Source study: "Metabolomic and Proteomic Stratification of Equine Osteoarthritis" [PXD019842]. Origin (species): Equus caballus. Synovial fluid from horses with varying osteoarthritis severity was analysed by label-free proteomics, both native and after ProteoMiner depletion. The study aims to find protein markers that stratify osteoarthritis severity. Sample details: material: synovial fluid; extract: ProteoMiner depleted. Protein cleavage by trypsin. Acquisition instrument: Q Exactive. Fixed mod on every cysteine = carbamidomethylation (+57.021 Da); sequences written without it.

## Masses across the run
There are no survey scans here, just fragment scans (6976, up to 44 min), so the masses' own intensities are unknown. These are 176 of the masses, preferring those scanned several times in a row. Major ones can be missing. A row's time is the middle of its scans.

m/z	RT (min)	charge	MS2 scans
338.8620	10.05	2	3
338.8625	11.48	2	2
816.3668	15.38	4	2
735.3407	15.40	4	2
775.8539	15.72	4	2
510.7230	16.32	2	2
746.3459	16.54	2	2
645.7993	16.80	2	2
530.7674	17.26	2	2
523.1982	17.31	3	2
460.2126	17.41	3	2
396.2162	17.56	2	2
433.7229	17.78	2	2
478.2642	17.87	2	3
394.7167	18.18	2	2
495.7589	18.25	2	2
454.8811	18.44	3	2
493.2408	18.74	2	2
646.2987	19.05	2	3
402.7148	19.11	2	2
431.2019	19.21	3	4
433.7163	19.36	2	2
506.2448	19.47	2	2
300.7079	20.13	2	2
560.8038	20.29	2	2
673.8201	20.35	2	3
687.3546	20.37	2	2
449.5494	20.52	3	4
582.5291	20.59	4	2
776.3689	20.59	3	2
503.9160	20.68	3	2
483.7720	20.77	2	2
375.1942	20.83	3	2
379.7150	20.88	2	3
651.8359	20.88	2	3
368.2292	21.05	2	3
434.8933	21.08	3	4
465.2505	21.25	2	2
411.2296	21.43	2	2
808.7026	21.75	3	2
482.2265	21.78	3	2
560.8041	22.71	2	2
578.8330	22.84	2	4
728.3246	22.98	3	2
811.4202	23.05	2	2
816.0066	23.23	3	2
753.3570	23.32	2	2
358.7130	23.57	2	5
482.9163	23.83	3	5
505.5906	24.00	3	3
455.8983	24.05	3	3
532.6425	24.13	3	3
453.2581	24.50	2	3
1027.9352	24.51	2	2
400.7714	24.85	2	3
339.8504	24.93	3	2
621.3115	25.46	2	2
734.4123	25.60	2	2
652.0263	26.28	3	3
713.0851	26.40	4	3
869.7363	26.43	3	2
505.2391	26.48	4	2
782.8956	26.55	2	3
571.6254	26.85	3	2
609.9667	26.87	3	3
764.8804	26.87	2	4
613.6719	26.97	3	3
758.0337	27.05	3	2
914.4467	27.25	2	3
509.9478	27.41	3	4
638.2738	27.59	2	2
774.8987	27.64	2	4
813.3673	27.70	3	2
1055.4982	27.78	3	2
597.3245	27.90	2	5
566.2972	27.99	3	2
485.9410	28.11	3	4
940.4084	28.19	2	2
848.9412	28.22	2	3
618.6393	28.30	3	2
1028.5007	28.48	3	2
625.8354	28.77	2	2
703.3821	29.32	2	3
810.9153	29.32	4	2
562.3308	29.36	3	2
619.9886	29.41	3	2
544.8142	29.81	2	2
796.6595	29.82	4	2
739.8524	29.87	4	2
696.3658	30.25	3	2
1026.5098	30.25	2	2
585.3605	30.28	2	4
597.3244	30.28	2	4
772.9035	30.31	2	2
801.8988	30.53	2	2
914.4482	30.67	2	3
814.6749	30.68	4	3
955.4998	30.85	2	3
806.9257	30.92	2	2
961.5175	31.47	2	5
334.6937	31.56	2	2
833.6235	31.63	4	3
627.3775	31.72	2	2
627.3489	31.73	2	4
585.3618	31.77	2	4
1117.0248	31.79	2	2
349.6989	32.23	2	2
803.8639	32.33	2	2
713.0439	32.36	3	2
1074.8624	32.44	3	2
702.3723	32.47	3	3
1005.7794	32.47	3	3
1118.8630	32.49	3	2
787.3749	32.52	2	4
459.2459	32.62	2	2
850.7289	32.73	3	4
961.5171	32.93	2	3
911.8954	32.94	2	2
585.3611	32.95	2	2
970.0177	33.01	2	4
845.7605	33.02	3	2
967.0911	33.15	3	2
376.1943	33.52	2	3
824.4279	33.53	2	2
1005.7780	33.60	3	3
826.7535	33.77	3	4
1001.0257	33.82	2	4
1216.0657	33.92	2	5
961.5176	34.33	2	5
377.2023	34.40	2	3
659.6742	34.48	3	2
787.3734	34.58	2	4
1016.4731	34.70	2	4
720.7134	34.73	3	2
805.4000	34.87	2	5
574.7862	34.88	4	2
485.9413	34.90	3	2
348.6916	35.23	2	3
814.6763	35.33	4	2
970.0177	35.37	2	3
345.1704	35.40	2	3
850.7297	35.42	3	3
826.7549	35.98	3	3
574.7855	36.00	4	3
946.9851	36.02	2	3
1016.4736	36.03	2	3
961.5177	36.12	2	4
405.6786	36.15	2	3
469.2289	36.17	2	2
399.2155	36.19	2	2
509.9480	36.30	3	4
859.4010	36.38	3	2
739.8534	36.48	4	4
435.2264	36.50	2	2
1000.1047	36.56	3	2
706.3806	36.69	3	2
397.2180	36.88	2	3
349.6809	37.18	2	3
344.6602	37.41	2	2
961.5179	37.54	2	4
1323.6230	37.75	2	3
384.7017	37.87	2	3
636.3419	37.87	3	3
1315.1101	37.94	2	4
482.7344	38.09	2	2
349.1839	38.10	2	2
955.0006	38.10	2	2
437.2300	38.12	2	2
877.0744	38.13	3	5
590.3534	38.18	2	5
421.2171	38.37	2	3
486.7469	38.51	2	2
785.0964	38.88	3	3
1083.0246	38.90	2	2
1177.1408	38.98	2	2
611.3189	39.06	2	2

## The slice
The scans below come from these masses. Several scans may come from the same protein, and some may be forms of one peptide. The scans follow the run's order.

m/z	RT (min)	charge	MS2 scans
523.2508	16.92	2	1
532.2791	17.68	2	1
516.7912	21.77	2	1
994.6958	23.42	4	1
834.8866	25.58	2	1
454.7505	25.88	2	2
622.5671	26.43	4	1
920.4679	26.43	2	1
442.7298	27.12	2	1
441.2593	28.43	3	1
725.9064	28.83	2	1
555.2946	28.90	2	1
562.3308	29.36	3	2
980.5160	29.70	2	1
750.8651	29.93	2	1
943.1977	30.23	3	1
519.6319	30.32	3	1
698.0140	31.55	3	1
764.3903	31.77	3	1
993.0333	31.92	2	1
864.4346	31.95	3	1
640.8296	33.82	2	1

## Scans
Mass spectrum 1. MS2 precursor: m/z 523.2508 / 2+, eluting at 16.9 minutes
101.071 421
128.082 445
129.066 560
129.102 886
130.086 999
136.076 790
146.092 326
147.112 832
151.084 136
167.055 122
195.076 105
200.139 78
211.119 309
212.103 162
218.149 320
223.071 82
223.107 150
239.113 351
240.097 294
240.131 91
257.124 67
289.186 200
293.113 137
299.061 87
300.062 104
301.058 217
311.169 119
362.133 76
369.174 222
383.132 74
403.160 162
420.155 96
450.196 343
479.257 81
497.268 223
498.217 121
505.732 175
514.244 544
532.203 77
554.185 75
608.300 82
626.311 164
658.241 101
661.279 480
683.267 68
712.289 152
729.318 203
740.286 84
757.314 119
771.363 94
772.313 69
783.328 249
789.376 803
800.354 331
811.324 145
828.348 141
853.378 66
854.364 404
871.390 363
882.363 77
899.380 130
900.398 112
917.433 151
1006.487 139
Assignments: y1 +K 147.112, y2 +A 218.149, y3 +A 289.186, y6 +E(na)SV 626.311, y7 +Y 789.376, y8 +Q 917.433, b2 +QQ 257.124, b5 +YE(na)S 658.241, b6 +V 757.314, b7 +A 828.348, b8 +A 899.380, y1-18 129.102, y1-17 130.086, y2-18 200.139, y6-18 608.300, y7-18 771.363, y8-17 900.398, b2-18 239.113, b2-17 240.097, b3-17 403.160, b4-17 554.185, b6-17 740.286, b7-17 811.324, b8-17 882.363, a1 101.071, a6 729.318, a7 800.354, a8 871.390, prec-18^2 514.244, immonium Y 136.076
Assignment: QQYESVAAK with a sodium ion in place of a proton (+21.982 Da) (unlocalised) (prob. 90%)
From: Vimentin (VIM, F7B5C4)

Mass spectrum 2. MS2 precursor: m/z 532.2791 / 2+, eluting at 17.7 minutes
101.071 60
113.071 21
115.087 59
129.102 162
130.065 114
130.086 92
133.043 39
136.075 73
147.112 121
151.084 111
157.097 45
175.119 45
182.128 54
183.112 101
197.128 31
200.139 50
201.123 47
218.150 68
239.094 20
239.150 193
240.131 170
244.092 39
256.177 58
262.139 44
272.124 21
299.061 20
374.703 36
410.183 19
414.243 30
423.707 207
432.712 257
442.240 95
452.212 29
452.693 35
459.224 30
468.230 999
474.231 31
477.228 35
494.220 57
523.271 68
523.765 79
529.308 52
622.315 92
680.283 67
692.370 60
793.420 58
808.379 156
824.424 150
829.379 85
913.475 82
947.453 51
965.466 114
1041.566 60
Assignments: y1 +K 147.112, y2 +A 218.150, y4 +PD(na) 452.212, y6 +VA 622.315, y8 +GE 808.379, b2 +VR 256.177, b4 +GE 442.240, b8^2 423.707, b9^2 +A 459.224, y1-18 129.102, y1-17 130.086, y2-18 200.139, y2-17 201.123, y9-17 947.453, y9-17^2 474.231, b2-17 239.150, b7-17 692.370, b8-17 829.379, a4 414.243, prec-18^2 523.271, prec-17^2 523.765
Assignment: VRGEVAPDAK with a sodium ion in place of a proton (+21.982 Da) (unlocalised) (prob. 90%)
From: Galectin (A0A9L0RP68)

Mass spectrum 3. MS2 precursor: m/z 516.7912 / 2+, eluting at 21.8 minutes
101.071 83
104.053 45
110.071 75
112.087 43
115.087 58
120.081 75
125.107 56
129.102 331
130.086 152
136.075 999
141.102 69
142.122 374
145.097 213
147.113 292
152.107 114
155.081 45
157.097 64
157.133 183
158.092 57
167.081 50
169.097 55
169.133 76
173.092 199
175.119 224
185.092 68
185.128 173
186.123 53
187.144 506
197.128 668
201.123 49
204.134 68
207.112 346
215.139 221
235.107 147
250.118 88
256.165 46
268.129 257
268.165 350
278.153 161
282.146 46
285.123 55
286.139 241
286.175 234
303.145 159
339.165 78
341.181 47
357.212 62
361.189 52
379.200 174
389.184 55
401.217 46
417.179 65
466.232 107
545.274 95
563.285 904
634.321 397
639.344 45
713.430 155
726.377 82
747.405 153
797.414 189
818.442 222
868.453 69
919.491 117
Assignments: y1 +K 147.113, y2 +M 278.153, y3 +T 379.200, y4 +S 466.232, y5 +P 563.285, y5^2 282.146, y6 +A 634.321, y7 +L 747.405, y8 +A 818.442, y9 +T 919.491, b2 +IT 215.139, b3 +A 286.175, y1-18 129.102, y1-17 130.086, y3-18 361.189, y5-18 545.274, b2-18 197.128, b3-18 268.165, b9-18 868.453, a2 187.144, int(AP-28) 141.102, int(TA-28) 145.097, int(TA-18) 155.081, int(PS-28) 157.097, int(AL-28) 157.133, int(PS-18) 167.081, int(AP) 169.097, int(TA) 173.092, int(PS) 185.092, int(AL) 185.128, int(ALA) 256.165, int(PST-18) 268.129, int(PST) 286.139, int(TALA) 357.212, int(PSTM) 417.179, immonium M 104.053
Assignment: ITALAPSTMK (prob. 99%)
From: Actin, cytoplasmic 1 (ACTB, P60708)

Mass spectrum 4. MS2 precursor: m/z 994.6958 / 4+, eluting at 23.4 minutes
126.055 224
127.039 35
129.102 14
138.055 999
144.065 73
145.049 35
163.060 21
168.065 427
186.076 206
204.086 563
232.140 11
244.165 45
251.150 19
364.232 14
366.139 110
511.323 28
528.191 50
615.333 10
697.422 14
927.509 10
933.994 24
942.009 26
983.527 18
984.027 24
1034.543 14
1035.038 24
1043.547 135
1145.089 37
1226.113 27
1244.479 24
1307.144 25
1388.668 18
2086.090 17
Assignments: y2 +PK 244.165, y5 +GPL 511.323, y7 +SV 697.422, y9 +TE 927.509, b2 +LH 251.150, b3 +I 364.232, b5 +NH 615.333, y1-18 129.102, HexNAc fragment 138.055, HexNAc fragment 144.065, HexNAc-2H2O 168.065, HexNAc-H2O 186.076, HexNAc 204.086, HexHexNAc 366.139, Hex2HexNAc 528.191, Y0^2 942.009, Y1^2 1043.547, Y2^2 1145.089, Y3^2 1226.113, Y4^2 1307.144, Y1 2086.090
Assignment: LHINHNNLTESVGPLPK with an N-glycan of about 2093 Da, composition not settled (prob. 90%)
From: Lumican (LUM, A0A9L0T021)

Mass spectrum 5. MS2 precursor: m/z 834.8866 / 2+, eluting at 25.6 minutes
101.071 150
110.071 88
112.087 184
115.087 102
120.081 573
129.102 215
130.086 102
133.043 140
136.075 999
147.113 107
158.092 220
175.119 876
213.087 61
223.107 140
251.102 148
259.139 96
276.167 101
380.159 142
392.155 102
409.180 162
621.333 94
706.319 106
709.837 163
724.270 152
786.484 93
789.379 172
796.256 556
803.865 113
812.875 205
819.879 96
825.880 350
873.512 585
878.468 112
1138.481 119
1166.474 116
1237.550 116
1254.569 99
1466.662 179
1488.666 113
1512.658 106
Assignments: y1 +R 175.119, y2 +T 276.167, y7 786.484, y8 +S 873.512, y12^2 709.837, b2 +YS 251.102, b6 796.256, b10 1166.474, y1-17 158.092, y2-17 259.139, y11-17 1254.569, y13-17 1488.666, b3-18 380.159, a2 223.107, a10 1138.481, prec-18^2 825.880, immonium Q 101.071, immonium R-17 112.087, immonium F 120.081, immonium C(cam) 133.043, immonium Y 136.075
Assignment: YSFCTDSAVLVQTR with a sodium ion in place of a proton (+21.982 Da); the site is not settled (prob. 40%)
From: Fibronectin (FN1, Q28377), if the peptide is right

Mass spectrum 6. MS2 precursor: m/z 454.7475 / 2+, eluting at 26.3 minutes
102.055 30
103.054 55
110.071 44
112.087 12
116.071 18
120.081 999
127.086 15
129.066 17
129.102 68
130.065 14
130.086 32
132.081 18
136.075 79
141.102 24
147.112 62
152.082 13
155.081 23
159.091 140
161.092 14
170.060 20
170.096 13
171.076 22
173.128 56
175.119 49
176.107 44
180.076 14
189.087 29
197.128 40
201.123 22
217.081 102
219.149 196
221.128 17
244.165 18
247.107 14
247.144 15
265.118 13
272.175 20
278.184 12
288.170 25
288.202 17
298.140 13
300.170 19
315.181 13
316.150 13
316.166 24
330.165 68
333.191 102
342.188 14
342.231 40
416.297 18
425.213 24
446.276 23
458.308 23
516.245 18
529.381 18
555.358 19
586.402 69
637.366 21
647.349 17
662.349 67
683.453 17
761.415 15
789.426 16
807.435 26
Assignments: y1 +K 147.112, y2 +W 333.191, y3 +L 446.276, y5 +SE 662.349, y6 +V 761.415, b2 +FV 247.144, y1-18 129.102, y1-17 130.086, y2-18 315.181, b3-18 316.166, a2 219.149, int(SE-28) 189.087, int(SE) 217.081, int(LW-28) 272.175, int(VSE-18) 298.140, int(LW) 300.170, int(VSE) 316.150, int(SEL) 330.165, int(SELW) 516.245, immonium E 102.055, immonium F 120.081, immonium W 159.091
Assignment: FVSELWK (prob. 70%)
From: Myosin-9 (MYH9, F6X485), if the peptide is right

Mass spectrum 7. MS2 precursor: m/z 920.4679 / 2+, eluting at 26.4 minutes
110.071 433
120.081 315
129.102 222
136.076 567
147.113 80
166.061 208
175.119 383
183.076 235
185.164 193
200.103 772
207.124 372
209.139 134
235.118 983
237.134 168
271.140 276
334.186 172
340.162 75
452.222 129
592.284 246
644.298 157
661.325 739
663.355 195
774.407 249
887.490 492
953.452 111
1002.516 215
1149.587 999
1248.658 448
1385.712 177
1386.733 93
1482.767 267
Assignments: y1 +R 175.119, y6 661.325, y7 +L 774.407, y8 +L 887.490, y9 +D 1002.516, y10 +F 1149.587, y11 +V 1248.658, y12 +H 1385.712, y13 +P 1482.767, b2 +AQ 200.103, b3 +A 271.140, b6 +SPH 592.284, b9 +VFD 953.452, y6-17 644.298, b2-17 183.076, b4-18 340.162, int(PH-28) 207.124, int(HV-28) 209.139, int(PH) 235.118, int(HV) 237.134, int(PHV) 334.186, immonium H 110.071, immonium F 120.081
Assignment: AQASPHVFDLLPSSSQR (prob. 99%)
From: Thrombospondin-4 (THBS4, F7E0P3)

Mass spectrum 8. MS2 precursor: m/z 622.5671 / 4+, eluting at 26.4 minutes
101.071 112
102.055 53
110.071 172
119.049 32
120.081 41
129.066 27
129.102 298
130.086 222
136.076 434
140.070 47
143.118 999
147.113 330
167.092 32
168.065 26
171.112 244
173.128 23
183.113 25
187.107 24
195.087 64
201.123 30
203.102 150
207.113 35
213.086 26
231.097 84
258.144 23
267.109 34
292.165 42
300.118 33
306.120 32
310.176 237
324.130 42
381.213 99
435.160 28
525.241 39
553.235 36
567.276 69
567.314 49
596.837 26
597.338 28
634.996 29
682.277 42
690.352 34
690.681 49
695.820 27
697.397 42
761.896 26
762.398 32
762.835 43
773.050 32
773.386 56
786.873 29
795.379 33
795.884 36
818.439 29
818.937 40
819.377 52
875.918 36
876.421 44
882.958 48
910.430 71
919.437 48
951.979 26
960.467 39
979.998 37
Assignments: y1 +K 147.113, y2 +Y 310.176, y3 +A 381.213, y5 +SV 567.314, y10^2 596.837, y13^2 +SNE 761.896, y14^2 +L 818.439, y15^2 +E 882.958, y17^2 +GH 979.998, y20^3 +TEQ 773.050, b2 +AV 171.112, y1-18 129.102, y1-17 130.086, y2-18 292.165, a2 143.118, int(GH-28) 167.092, int(VT-28) 173.128, int(VT-18) 183.113, int(SV) 187.107, int(GH) 195.087, int(VT) 201.123, int(TE-28) 203.102, int(TE-18) 213.086, int(TE) 231.097, int(SVA) 258.144, int(HE) 267.109, int(GHE-18) 306.120, int(GHE) 324.130, immonium Q 101.071, immonium E 102.055, immonium H 110.071, immonium Y 136.076, y10^2+i 597.338, y13^2+i 762.398, y20^3+i 773.386, y14^2+i 818.937
Assignment: AVTEQGHELSNEERNLLSVAYK (prob. 90%)
From: Tyrosine 3-monooxygenase/tryptophan 5-monooxygenase activation protein beta (YWHAB, A0A9L0RLM0)

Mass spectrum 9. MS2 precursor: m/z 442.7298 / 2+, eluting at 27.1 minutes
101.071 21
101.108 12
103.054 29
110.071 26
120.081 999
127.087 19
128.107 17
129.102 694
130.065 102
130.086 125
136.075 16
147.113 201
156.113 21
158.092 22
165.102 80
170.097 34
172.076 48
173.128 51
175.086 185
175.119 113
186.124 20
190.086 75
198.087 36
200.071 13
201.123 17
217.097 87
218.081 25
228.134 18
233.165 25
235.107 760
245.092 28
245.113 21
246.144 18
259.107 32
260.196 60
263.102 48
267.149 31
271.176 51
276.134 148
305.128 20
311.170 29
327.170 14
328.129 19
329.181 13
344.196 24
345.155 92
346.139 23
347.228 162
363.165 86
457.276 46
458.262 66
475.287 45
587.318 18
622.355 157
Assignments: y1 +K 147.113, y2 +L 260.196, y3 +S 347.228, y4 +Q 475.287, y5 +F 622.355, b2 +DF 263.102, y1-18 129.102, y1-17 130.086, y4-18 457.276, y4-17 458.262, b2-18 245.092, a2 235.107, int(SL-28) 173.128, int(SL) 201.123, int(FQ) 276.134, int(QSL-18) 311.170, int(QSL) 329.181, int(FQS-18) 345.155, int(FQS) 363.165, immonium Q 101.071, immonium K 101.108, immonium F 120.081
Assignment: DFFQSLK (prob. 99%)
From: Serpin family F member 2 (SERPINF2, A0A9L0TER8)

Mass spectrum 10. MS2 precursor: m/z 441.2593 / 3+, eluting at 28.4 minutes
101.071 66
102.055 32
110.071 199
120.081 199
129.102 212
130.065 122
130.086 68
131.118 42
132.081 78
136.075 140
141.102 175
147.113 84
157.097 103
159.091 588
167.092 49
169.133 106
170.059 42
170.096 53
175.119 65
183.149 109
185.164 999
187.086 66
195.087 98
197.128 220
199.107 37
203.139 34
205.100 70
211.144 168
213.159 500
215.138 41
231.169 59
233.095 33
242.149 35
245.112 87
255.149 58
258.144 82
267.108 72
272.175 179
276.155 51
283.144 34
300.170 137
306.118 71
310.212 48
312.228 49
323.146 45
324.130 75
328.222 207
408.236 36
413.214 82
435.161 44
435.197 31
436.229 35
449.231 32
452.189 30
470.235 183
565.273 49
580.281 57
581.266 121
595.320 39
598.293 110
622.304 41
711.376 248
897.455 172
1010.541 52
Assignments: y1 +K 147.113, y2 +E 276.155, y3 +H 413.214, y4 +G 470.235, y5 +Q 598.293, y6 +L 711.376, y7 +W 897.455, y7^2 449.231, y8 +L 1010.541, y10^3 +LV 408.236, b2 +VL 213.159, b3 +V 312.228, y1-18 129.102, y1-17 130.086, y2-18 258.144, y5-18 580.281, y5-17 581.266, a2 185.164, int(GH-28) 167.092, int(GH) 195.087, int(LQ) 242.149, int(HE) 267.108, int(LW-28) 272.175, int(LW) 300.170, int(GHE-18) 306.118, int(QGH) 323.146, int(GHE) 324.130, int(LQGH) 436.229, int(QGHE) 452.189, immonium Q 101.071, immonium E 102.055, immonium H 110.071, immonium W 159.091
Assignment: VLVLWLQGHEK (prob. 99%)
From: Ig-like domain-containing protein (A0A9L0SDG9)

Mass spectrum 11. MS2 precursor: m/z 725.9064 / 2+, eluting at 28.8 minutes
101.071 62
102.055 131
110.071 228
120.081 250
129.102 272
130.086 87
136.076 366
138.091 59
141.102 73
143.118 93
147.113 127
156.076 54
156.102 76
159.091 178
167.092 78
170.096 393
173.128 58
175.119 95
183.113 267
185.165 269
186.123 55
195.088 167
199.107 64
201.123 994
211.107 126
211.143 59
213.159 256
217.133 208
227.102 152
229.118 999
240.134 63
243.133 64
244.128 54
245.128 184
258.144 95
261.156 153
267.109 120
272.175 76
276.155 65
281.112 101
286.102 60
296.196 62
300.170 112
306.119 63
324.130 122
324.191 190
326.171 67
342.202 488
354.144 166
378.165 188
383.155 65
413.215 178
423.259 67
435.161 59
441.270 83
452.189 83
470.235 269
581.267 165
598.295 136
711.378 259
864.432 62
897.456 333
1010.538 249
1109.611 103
Relative to scan 10, the neutral mass is about 129.04 Da heavier. The peaks in common include that scan's y1, y2, y3, y4, y5, y6, y7 and y8. Shifted by that mass: scan 10's b2 to 342.202 (b3 here), b3 to 441.270 (b4 here).
Assignments: y1 +K 147.113, y2 +E 276.155, y3 +H 413.215, y4 +G 470.235, y5 +Q 598.295, y6 +L 711.378, y7 +W 897.456, y8 +L 1010.538, y9 +V 1109.611, b2 +EV 229.118, b3 +L 342.202, b4 +V 441.270, y1-18 129.102, y1-17 130.086, y2-18 258.144, y5-17 581.267, b2-18 211.107, b3-18 324.191, b4-18 423.259, a1 102.055, a2 201.123, int(GH-28) 167.092, int(VL-28) 185.165, int(GH) 195.088, int(VL) 213.159, int(HE) 267.109, int(LW-28) 272.175, int(LW) 300.170, int(GHE-18) 306.119, int(GHE) 324.130, int(QGHE) 452.189, immonium Q 101.071, immonium H 110.071, immonium W 159.091
Assignment: EVLVLWLQGHEK (prob. 99%)
From: Ig-like domain-containing protein (A0A9L0SDG9)

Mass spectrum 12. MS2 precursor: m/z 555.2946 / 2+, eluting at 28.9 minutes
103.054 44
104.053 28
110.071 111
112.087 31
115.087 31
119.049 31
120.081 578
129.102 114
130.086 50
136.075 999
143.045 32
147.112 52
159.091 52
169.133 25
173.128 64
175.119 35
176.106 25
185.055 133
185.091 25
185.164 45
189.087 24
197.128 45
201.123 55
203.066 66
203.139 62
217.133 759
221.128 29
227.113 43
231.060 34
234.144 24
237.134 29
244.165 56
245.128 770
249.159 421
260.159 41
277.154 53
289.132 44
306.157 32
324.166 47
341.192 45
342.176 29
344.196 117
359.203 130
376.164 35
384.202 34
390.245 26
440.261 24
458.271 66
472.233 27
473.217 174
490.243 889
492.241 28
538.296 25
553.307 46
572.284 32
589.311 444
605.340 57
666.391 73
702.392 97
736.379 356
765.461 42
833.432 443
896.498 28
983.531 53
Assignments: y2 +RM 306.157, y4 +PS 490.243, y5 +V 589.311, y6 +F 736.379, y7 +P 833.432, b2 +YL 277.154, y2-17 289.132, y3-17 376.164, y4-18 472.233, y4-17 473.217, y5-17 572.284, a2 249.159, int(VP-28) 169.133, int(PS) 185.091, int(VP) 197.128, int(PF-28) 217.133, int(PF) 245.128, int(PSR) 341.192, int(PFV) 344.196, int(VPSR) 440.261, immonium M 104.053, immonium R-17 112.087, immonium F 120.081, immonium Y 136.075
Assignment: YLPFVPSRM (prob. 99%)
From: Fibromodulin (FMOD, A2Q126)

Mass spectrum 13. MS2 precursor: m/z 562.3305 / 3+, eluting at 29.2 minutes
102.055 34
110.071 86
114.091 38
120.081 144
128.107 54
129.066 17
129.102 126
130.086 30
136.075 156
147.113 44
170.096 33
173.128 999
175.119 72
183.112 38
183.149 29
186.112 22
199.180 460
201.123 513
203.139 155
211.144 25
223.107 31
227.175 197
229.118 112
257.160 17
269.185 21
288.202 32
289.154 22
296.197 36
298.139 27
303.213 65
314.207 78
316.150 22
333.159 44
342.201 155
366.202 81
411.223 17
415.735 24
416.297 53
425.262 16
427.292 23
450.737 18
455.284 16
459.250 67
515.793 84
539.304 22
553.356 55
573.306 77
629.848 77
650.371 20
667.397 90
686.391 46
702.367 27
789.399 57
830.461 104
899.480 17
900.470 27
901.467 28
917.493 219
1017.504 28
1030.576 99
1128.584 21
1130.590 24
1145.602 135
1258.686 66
Assignments: y1 +K 147.113, y2 +R 303.213, y3 +L 416.297, y4 +H 553.356, y5 +N 667.397, y6 +Y 830.461, y6^2 415.735, y7 +S 917.493, y7^2 459.250, y8 +L 1030.576, y8^2 515.793, y9 +D 1145.602, y9^2 573.306, y10 +L 1258.686, y10^2 629.848, y11^2 +L 686.391, b2 +SL 201.123, b3 +I 314.207, b4 +L 427.292, y1-18 129.102, y1-17 130.086, y5-17 650.371, y7-18 899.480, y7-17 900.470, y7-17^2 450.737, y9-17 1128.584, b2-18 183.112, b3-18 296.197, a2 173.128, int(LI-28) 199.180, int(LI) 227.175, int(LD) 229.118, int(DLS-18) 298.139, int(DLS) 316.150, int(LLD) 342.201, int(ILLD) 455.284, immonium H 110.071, immonium Y 136.075, y7-17+i 901.467
Assignment: SLILLDLSYNHLRK (prob. 99%)
From: Fibromodulin (FMOD, A2Q126)

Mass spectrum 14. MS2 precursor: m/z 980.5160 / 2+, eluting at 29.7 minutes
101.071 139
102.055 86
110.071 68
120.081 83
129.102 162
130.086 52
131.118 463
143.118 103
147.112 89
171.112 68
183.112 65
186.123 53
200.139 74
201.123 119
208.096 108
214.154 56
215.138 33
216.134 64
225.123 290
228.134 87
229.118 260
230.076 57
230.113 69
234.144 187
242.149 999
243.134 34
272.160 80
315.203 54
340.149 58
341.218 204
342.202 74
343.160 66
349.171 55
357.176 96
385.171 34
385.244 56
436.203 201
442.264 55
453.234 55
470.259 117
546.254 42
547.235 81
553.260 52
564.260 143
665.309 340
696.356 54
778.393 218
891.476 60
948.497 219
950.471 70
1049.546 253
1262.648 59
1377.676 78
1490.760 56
Assignments: y1 +K 147.112, y2 +S 234.144, y3 +D 349.171, y4 +S 436.203, y5 +Q 564.260, y6 +T 665.309, y7 +L 778.393, y8 +L 891.476, y9 +G 948.497, y10 +T 1049.546, y12 +NV 1262.648, y13 +D 1377.676, y14 +L 1490.760, b2 +LQ 242.149, b3 +V 341.218, b4 +E 470.259, y1-18 129.102, y1-17 130.086, y2-18 216.134, y5-18 546.254, y5-17 547.235, b2-17 225.123, b4-17 453.234, a2 214.154, a4 442.264, int(GL-28) 143.118, int(GL) 171.112, int(VT-18) 183.112, int(QV-28) 200.139, int(VT) 201.123, int(LT) 215.138, int(QV) 228.134, int(VE) 229.118, int(DN) 230.076, int(TQ) 230.113, int(EL) 243.134, int(TGL) 272.160, int(VEL) 342.202, int(LDN) 343.160, int(QVE) 357.176, int(TGLL) 385.244, immonium Q 101.071, immonium E 102.055
Assignment: LQVELDNVTGLLTQSDSK (prob. 99%)
From: Myosin-9 (MYH9, F6X485)

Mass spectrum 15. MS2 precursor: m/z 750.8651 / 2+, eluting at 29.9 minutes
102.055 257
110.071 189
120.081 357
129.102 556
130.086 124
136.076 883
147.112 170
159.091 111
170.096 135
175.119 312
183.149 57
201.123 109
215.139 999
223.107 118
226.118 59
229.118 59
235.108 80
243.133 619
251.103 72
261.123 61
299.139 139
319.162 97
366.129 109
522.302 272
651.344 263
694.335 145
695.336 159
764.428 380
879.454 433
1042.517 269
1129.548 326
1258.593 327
Assignments: y1 +R 175.119, y4 +SFL 522.302, y5 +E 651.344, y6 +L 764.428, y7 +D 879.454, y8 +Y 1042.517, y9 +S 1129.548, y10 +E 1258.593, b2 +LE 243.133, a2 215.139, int(DL-28) 201.123, int(SY-28) 223.107, int(DL) 229.118, int(SF) 235.108, int(SY) 251.103, int(SYD) 366.129, immonium E 102.055, immonium F 120.081, immonium Y 136.076
Assignment: LEESYDLESFLR (prob. 99%)
From: Serpin B8 (SERPINB8, A0A3Q2LD63)

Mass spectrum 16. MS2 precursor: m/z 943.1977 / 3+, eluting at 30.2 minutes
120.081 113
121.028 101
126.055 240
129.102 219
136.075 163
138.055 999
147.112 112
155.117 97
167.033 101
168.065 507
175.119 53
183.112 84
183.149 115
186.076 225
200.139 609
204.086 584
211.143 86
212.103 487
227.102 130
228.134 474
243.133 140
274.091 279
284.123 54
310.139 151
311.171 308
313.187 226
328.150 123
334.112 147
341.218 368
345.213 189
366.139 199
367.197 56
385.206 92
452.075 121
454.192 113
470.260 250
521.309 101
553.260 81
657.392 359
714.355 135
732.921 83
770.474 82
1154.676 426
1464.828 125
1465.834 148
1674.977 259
Assignments: y1 +K 147.112, y3 +PT 345.213, y6 +PSK 657.392, y7 +L 770.474, y11 1154.676, y14 +PNV 1464.828, y14^2 732.921, y16 +PL 1674.977, b2 +NL 228.134, b3 +L 341.218, b4 +E 470.260, y1-18 129.102, a2 200.139, int(GPE) 284.123, int(PET-18) 310.139, int(PNV) 311.171, int(PSK) 313.187, int(PET) 328.150, int(PSIS) 385.206, int(PLPNV) 521.309, y14+i 1465.834
Assignment: NLLEISGPETVPLPNVPSISLPSKPTK (prob. 90%)
From: Charged multivesicular body protein 4B (CHMP4B, F6V2B6)

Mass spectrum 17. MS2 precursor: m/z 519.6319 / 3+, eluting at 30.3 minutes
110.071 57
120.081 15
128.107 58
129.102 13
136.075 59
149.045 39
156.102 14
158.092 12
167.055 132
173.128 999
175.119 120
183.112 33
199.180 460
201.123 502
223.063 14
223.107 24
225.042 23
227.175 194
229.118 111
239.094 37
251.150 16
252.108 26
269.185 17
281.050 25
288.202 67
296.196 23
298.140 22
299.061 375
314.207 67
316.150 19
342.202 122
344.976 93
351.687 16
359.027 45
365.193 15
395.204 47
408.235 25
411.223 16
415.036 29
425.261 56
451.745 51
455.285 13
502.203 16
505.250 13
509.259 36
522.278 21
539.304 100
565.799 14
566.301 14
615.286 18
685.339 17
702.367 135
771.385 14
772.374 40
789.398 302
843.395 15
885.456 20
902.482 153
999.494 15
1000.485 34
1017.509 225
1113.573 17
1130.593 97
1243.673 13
Against scan 13, this peptide measures about 128.10 Da lighter. Shared peaks include that scan's b2 and b3. Moved by the same mass: that scan's y2 to 175.119 (y1 here), y3 to 288.202 (y2 here), y4 to 425.261 (y3 here), y5 to 539.304 (y4 here), y6 to 702.367 (y5 here).
Assignments: y1 +R 175.119, y2 +L 288.202, y3 +H 425.261, y4 +N 539.304, y5 +Y 702.367, y5^2 351.687, y6 +S 789.398, y6^2 395.204, y7 +L 902.482, y7^2 451.745, y8 +D 1017.509, y8^2 509.259, y9 +L 1130.593, y9^2 565.799, y10 +L 1243.673, b2 +SL 201.123, b3 +I 314.207, y1-17 158.092, y3-17 408.235, y4-17 522.278, y5-17 685.339, y6-18 771.385, y6-17 772.374, y7-17 885.456, y8-18 999.494, y8-17 1000.485, y9-17 1113.573, b2-18 183.112, b3-18 296.196, a2 173.128, int(LI-28) 199.180, int(LI) 227.175, int(LD) 229.118, int(HL) 251.150, int(NH) 252.108, int(DLS-18) 298.140, int(DLS) 316.150, int(LLD) 342.202, int(NHL) 365.193, int(ILLD) 455.285, int(SYNH) 502.203, immonium H 110.071, immonium Y 136.075, y9^2+i 566.301
Assignment: SLILLDLSYNHLR (prob. 99%)
From: Fibromodulin (FMOD, A2Q126)

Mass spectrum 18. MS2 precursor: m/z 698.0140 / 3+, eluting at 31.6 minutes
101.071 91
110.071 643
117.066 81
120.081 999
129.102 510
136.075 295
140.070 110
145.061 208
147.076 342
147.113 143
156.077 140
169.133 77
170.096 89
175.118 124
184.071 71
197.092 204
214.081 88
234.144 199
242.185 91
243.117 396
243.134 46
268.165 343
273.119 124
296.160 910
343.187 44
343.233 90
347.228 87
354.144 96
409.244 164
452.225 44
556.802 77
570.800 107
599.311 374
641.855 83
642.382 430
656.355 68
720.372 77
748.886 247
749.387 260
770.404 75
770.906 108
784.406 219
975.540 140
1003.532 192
Assignments: y2 +GA 147.076, b2 +WR 343.187, b8 1003.532, b9^2 +H 570.800, b10^2 +G 599.311, b12^2 +IE 720.372, b13^2 +G 748.886, b14^2 +A 784.406, y4-18 273.119, a8 975.540, immonium H 110.071, immonium F 120.081, immonium Y 136.075, b13^2+i 749.387
Assignment: WRYPSLSLHGIEGAFSGSGA (prob. 90%)
From: Cytosolic non-specific dipeptidase (CNDP2, F7B5P1)

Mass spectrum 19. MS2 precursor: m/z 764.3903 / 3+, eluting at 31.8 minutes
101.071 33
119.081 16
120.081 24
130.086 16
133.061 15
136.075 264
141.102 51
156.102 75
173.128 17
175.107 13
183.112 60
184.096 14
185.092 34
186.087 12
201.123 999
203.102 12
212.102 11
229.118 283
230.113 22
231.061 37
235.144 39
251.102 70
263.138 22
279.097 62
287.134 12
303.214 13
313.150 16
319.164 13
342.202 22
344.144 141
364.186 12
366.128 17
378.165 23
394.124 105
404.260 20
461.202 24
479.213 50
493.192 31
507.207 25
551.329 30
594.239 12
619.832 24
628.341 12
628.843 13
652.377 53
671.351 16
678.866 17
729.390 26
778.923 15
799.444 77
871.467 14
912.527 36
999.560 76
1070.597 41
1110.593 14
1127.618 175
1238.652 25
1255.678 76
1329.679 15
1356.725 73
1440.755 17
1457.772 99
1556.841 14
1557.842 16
Assignments: no ion series assigned
Assignment: no peptide assigned

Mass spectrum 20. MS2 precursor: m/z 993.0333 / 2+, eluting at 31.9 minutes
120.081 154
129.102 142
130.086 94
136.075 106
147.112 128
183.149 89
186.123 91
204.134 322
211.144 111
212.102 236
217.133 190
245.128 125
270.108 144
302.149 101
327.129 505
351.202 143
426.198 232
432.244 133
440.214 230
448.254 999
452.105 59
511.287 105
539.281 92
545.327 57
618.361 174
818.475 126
Assignments: y1 +K 147.112, y2 +G 204.134, y3 +F 351.202, y4 +P 448.254, y6 +GL 618.361, y8 +SL 818.475, b2 +LP 211.144, b4 +ND 440.214, b5 +V 539.281, y1-18 129.102, y1-17 130.086, y2-18 186.123, a2 183.149, a5 511.287, int(PN) 212.102, int(PF-28) 217.133, int(PF) 245.128, int(PFG) 302.149, int(PND) 327.129, int(PNDV) 426.198, immonium F 120.081
Assignment: LPNDVTEGEVISLGLPFGK (prob. 99%)
From: Polypyrimidine tract-binding protein 1 (PTBP1, A0A9L0S312)

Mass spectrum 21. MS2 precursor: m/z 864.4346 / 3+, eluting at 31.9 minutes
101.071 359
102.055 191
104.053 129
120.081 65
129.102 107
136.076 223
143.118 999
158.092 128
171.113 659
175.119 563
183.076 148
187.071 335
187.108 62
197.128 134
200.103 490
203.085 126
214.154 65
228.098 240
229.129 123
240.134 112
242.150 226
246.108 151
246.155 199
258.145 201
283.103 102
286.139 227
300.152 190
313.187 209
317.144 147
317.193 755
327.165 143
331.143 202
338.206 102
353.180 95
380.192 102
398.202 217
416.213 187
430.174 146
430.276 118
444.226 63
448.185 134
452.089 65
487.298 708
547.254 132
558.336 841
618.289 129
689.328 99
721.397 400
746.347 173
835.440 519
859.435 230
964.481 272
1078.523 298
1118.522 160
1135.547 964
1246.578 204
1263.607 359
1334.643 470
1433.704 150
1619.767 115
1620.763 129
Assignments: y1 +R 175.119, y2 +A 246.155, y3 +A 317.193, y4 +I 430.276, y5 +G 487.298, y6 +A 558.336, y7 +Y 721.397, y8 +N 835.440, y9 +E 964.481, y10 +N 1078.523, y11 +G 1135.547, y12 +Q 1263.607, y13 +A 1334.643, y14 +V 1433.704, y16 +GE 1619.767, b2 +AV 171.113, b3 +S 258.145, b5 +SA 416.213, b6 +M 547.254, b7 +A 618.289, b8 +Q 746.347, b9 +L 859.435, y1-17 158.092, y2-17 229.129, y11-17 1118.522, y12-17 1246.578, b3-18 240.134, b4-18 327.165, b5-18 398.202, a2 143.118, int(GE) 187.071, int(VS) 187.108, int(AQ) 200.103, int(AM) 203.085, int(QL-28) 214.154, int(SSA-18) 228.098, int(QL) 242.150, int(SSA) 246.108, int(GEV) 286.139, int(LGE) 300.152, int(AQL) 313.187, int(MAQ) 331.143, int(MAQL) 444.226, immonium Q 101.071, immonium E 102.055, immonium M 104.053, immonium Y 136.076, y16+i 1620.763
Assignment: AVSSAMAQLLGEVAQGNENYAGIAAR (prob. 99%)
From: Talin 1 (TLN1, A0A9L0T6A2)

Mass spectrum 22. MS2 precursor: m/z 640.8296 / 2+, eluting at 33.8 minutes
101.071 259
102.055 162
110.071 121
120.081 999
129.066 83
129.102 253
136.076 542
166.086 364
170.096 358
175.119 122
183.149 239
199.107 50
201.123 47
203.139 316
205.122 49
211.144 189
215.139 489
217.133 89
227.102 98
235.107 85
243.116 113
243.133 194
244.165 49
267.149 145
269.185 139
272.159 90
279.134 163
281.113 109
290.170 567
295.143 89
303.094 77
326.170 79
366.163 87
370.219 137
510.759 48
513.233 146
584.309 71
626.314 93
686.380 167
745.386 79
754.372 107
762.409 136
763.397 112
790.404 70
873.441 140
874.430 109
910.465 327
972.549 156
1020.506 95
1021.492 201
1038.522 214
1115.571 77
Assignments: y1 +F 166.086, y2 +D(na) 303.094, y4 +PL 513.233, y5 +L 626.314, y6 +Q 754.372, y8 +GV 910.465, y9 +Q 1038.522, b2 +LE 243.133, b10 1115.571, y9-18 1020.506, y9-17 1021.492, a2 215.139, immonium Q 101.071, immonium E 102.055, immonium F 120.081
Assignment: LEQGVQLPLDF + a sodium ion in place of a proton (+21.982 Da) (site open) (prob. 90%)
From: BPI fold containing family A member 2 (BPIFA2, F7DU87)

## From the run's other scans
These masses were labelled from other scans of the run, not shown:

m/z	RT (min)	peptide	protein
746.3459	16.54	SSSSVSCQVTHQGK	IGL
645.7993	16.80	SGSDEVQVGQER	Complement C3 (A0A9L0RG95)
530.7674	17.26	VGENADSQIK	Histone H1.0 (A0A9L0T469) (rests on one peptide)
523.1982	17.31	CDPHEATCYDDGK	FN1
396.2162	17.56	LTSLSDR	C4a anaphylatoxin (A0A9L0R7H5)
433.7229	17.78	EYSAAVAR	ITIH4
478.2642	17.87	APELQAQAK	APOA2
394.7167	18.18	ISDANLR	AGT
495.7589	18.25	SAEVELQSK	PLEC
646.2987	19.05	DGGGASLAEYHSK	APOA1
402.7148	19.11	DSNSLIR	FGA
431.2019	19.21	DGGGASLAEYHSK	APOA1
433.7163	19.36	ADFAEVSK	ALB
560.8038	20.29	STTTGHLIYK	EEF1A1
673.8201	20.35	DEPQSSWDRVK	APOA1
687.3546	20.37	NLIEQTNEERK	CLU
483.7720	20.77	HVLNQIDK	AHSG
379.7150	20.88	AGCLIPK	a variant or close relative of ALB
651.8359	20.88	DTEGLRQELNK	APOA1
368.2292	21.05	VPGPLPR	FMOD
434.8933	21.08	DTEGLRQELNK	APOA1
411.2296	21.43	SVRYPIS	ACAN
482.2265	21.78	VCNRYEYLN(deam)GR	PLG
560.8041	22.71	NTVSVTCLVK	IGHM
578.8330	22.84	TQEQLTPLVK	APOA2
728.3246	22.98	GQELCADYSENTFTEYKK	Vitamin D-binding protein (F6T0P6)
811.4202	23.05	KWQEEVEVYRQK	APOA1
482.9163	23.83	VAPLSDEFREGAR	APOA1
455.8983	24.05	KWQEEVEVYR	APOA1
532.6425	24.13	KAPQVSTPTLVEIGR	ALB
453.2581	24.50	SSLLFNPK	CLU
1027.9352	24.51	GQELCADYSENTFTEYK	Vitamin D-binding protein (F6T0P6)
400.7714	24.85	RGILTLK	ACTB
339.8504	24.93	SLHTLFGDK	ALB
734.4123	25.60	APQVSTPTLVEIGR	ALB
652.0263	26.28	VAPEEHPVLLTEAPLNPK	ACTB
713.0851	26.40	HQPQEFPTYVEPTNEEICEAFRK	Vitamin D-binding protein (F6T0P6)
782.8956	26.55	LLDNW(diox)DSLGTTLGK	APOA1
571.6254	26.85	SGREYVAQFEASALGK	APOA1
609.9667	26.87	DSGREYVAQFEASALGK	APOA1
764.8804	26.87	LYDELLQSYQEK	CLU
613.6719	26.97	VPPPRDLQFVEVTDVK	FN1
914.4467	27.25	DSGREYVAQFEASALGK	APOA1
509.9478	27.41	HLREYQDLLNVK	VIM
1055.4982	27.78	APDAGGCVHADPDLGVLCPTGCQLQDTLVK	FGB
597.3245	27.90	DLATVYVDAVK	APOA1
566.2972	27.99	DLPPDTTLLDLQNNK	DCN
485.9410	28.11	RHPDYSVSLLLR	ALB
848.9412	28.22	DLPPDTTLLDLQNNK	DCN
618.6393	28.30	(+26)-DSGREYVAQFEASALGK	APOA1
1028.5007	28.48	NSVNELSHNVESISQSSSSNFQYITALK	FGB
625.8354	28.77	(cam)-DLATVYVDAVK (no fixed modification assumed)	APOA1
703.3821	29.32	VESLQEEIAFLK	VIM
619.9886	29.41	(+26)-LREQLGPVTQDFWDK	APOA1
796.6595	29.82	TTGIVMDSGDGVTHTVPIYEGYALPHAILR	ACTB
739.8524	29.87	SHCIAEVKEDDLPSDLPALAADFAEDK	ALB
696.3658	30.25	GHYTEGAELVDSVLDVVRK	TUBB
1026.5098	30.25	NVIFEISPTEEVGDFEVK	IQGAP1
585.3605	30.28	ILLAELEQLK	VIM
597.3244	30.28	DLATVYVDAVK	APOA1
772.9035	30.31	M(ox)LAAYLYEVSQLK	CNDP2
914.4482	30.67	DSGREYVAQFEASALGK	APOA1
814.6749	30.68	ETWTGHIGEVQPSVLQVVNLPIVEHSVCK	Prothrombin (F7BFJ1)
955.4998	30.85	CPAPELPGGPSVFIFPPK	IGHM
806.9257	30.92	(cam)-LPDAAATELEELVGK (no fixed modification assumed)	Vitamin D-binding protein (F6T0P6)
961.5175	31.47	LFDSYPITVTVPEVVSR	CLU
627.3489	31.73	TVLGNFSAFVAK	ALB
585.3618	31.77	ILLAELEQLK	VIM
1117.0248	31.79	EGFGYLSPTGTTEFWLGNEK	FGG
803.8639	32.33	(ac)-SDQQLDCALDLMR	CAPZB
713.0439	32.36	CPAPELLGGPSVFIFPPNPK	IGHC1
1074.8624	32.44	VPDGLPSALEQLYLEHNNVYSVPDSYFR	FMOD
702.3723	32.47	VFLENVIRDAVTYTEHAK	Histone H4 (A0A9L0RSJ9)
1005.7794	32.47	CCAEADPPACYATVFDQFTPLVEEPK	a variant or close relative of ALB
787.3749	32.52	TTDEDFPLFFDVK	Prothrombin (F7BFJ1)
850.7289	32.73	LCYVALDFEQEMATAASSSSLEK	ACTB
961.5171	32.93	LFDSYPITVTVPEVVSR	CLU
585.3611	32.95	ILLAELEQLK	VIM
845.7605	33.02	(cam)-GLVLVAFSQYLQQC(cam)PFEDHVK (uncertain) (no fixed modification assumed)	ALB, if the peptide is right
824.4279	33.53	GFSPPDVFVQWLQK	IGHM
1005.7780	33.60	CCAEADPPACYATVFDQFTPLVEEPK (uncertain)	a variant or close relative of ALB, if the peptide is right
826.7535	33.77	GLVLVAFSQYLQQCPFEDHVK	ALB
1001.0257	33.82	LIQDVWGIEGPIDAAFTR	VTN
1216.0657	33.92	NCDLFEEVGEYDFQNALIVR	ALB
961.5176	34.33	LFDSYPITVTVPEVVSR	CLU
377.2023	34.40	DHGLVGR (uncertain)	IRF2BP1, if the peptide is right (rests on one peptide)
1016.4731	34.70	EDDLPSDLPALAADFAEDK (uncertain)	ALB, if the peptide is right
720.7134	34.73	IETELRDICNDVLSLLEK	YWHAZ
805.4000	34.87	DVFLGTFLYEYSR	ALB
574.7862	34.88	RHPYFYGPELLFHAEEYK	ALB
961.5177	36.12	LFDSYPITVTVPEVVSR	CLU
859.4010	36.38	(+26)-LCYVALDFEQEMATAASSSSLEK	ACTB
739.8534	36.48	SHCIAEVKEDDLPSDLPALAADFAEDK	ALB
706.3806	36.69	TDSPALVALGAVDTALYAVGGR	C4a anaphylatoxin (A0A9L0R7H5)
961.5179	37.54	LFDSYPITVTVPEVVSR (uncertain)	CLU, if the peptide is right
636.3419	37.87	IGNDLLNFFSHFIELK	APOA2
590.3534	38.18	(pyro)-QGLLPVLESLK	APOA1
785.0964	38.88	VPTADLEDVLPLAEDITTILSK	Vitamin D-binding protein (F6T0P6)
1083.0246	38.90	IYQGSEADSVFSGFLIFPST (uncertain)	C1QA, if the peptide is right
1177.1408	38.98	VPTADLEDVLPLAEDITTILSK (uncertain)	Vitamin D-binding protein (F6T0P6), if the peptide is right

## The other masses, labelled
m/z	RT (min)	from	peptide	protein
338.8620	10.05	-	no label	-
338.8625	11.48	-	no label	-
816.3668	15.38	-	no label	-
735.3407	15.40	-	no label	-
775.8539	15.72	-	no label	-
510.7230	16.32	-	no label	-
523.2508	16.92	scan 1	QQYESVAAK with a sodium ion in place of a proton (+21.982 Da); the site is not settled	VIM
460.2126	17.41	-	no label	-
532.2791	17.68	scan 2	VRGEVAPDAK with a sodium ion in place of a proton (+21.982 Da); the site is not settled	Galectin (A0A9L0RP68)
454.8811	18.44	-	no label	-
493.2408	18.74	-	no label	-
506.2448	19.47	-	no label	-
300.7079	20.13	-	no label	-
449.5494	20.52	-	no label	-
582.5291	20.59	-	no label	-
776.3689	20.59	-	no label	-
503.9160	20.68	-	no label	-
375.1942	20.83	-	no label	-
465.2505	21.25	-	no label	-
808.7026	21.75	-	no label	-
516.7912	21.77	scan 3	ITALAPSTMK	ACTB
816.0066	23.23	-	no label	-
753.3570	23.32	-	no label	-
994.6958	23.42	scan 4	LHINHNNLTESVGPLPK, glycosylated (about 2093 Da of glycan, composition uncertain)	LUM
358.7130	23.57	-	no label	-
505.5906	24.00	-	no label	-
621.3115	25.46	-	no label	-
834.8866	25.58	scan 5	YSFCTDSAVLVQTR, carrying a sodium ion in place of a proton (+21.982 Da) at an undetermined site (only a guess)	FN1, if the peptide is right
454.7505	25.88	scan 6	FVSELWK (uncertain)	MYH9, if the peptide is right
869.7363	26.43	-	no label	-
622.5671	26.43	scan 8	AVTEQGHELSNEERNLLSVAYK	YWHAB
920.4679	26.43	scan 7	AQASPHVFDLLPSSSQR	THBS4
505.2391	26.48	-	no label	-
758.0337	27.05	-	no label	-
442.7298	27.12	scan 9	DFFQSLK	SERPINF2
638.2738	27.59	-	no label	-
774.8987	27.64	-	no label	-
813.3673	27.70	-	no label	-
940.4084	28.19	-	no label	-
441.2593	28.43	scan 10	VLVLWLQGHEK	Ig-like domain-containing protein (A0A9L0SDG9)
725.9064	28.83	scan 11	EVLVLWLQGHEK	Ig-like domain-containing protein (A0A9L0SDG9)
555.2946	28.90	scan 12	YLPFVPSRM	FMOD
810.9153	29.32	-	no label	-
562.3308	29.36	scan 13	SLILLDLSYNHLRK	FMOD
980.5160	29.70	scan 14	LQVELDNVTGLLTQSDSK	MYH9
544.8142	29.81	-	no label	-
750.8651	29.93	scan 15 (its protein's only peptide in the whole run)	LEESYDLESFLR	SERPINB8 (rests on one peptide)
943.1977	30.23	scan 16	NLLEISGPETVPLPNVPSISLPSKPTK	CHMP4B
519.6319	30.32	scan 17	SLILLDLSYNHLR	FMOD
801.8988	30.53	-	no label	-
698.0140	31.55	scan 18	WRYPSLSLHGIEGAFSGSGA	CNDP2
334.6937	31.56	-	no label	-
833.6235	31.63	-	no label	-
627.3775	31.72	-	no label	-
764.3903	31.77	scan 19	no label	-
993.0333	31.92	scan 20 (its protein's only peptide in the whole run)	LPNDVTEGEVISLGLPFGK	PTBP1 (rests on one peptide)
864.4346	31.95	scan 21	AVSSAMAQLLGEVAQGNENYAGIAAR	TLN1
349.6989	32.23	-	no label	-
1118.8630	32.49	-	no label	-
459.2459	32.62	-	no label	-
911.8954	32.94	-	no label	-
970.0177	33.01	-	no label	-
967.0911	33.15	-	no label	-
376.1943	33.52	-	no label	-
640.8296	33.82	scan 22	LEQGVQLPLDF plus a sodium ion in place of a proton (+21.982 Da), site not determined	BPIFA2
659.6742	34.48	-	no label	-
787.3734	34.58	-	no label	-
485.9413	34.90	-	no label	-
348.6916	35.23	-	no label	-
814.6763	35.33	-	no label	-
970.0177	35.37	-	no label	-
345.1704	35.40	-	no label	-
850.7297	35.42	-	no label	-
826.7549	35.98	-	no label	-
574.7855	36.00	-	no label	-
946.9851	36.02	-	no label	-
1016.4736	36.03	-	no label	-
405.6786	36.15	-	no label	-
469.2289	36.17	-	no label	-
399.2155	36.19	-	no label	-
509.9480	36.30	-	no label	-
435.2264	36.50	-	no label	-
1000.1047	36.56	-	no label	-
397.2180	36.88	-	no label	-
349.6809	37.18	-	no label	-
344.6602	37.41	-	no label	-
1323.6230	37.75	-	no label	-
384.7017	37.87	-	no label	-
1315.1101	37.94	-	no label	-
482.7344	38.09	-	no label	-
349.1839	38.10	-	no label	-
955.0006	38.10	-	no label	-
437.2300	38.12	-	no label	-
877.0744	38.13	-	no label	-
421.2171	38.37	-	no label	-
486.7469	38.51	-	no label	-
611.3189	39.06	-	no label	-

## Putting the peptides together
- Scans 10 and 11: 2 peptides of Ig-like domain-containing protein (A0A9L0SDG9). These scans cover residues 291-302 of its 385 residues.
- Scans 12, 13 and 17: 3 peptides of Fibromodulin (FMOD, A2Q126). These scans cover residues 99-107 and 224-237 of its 376 residues.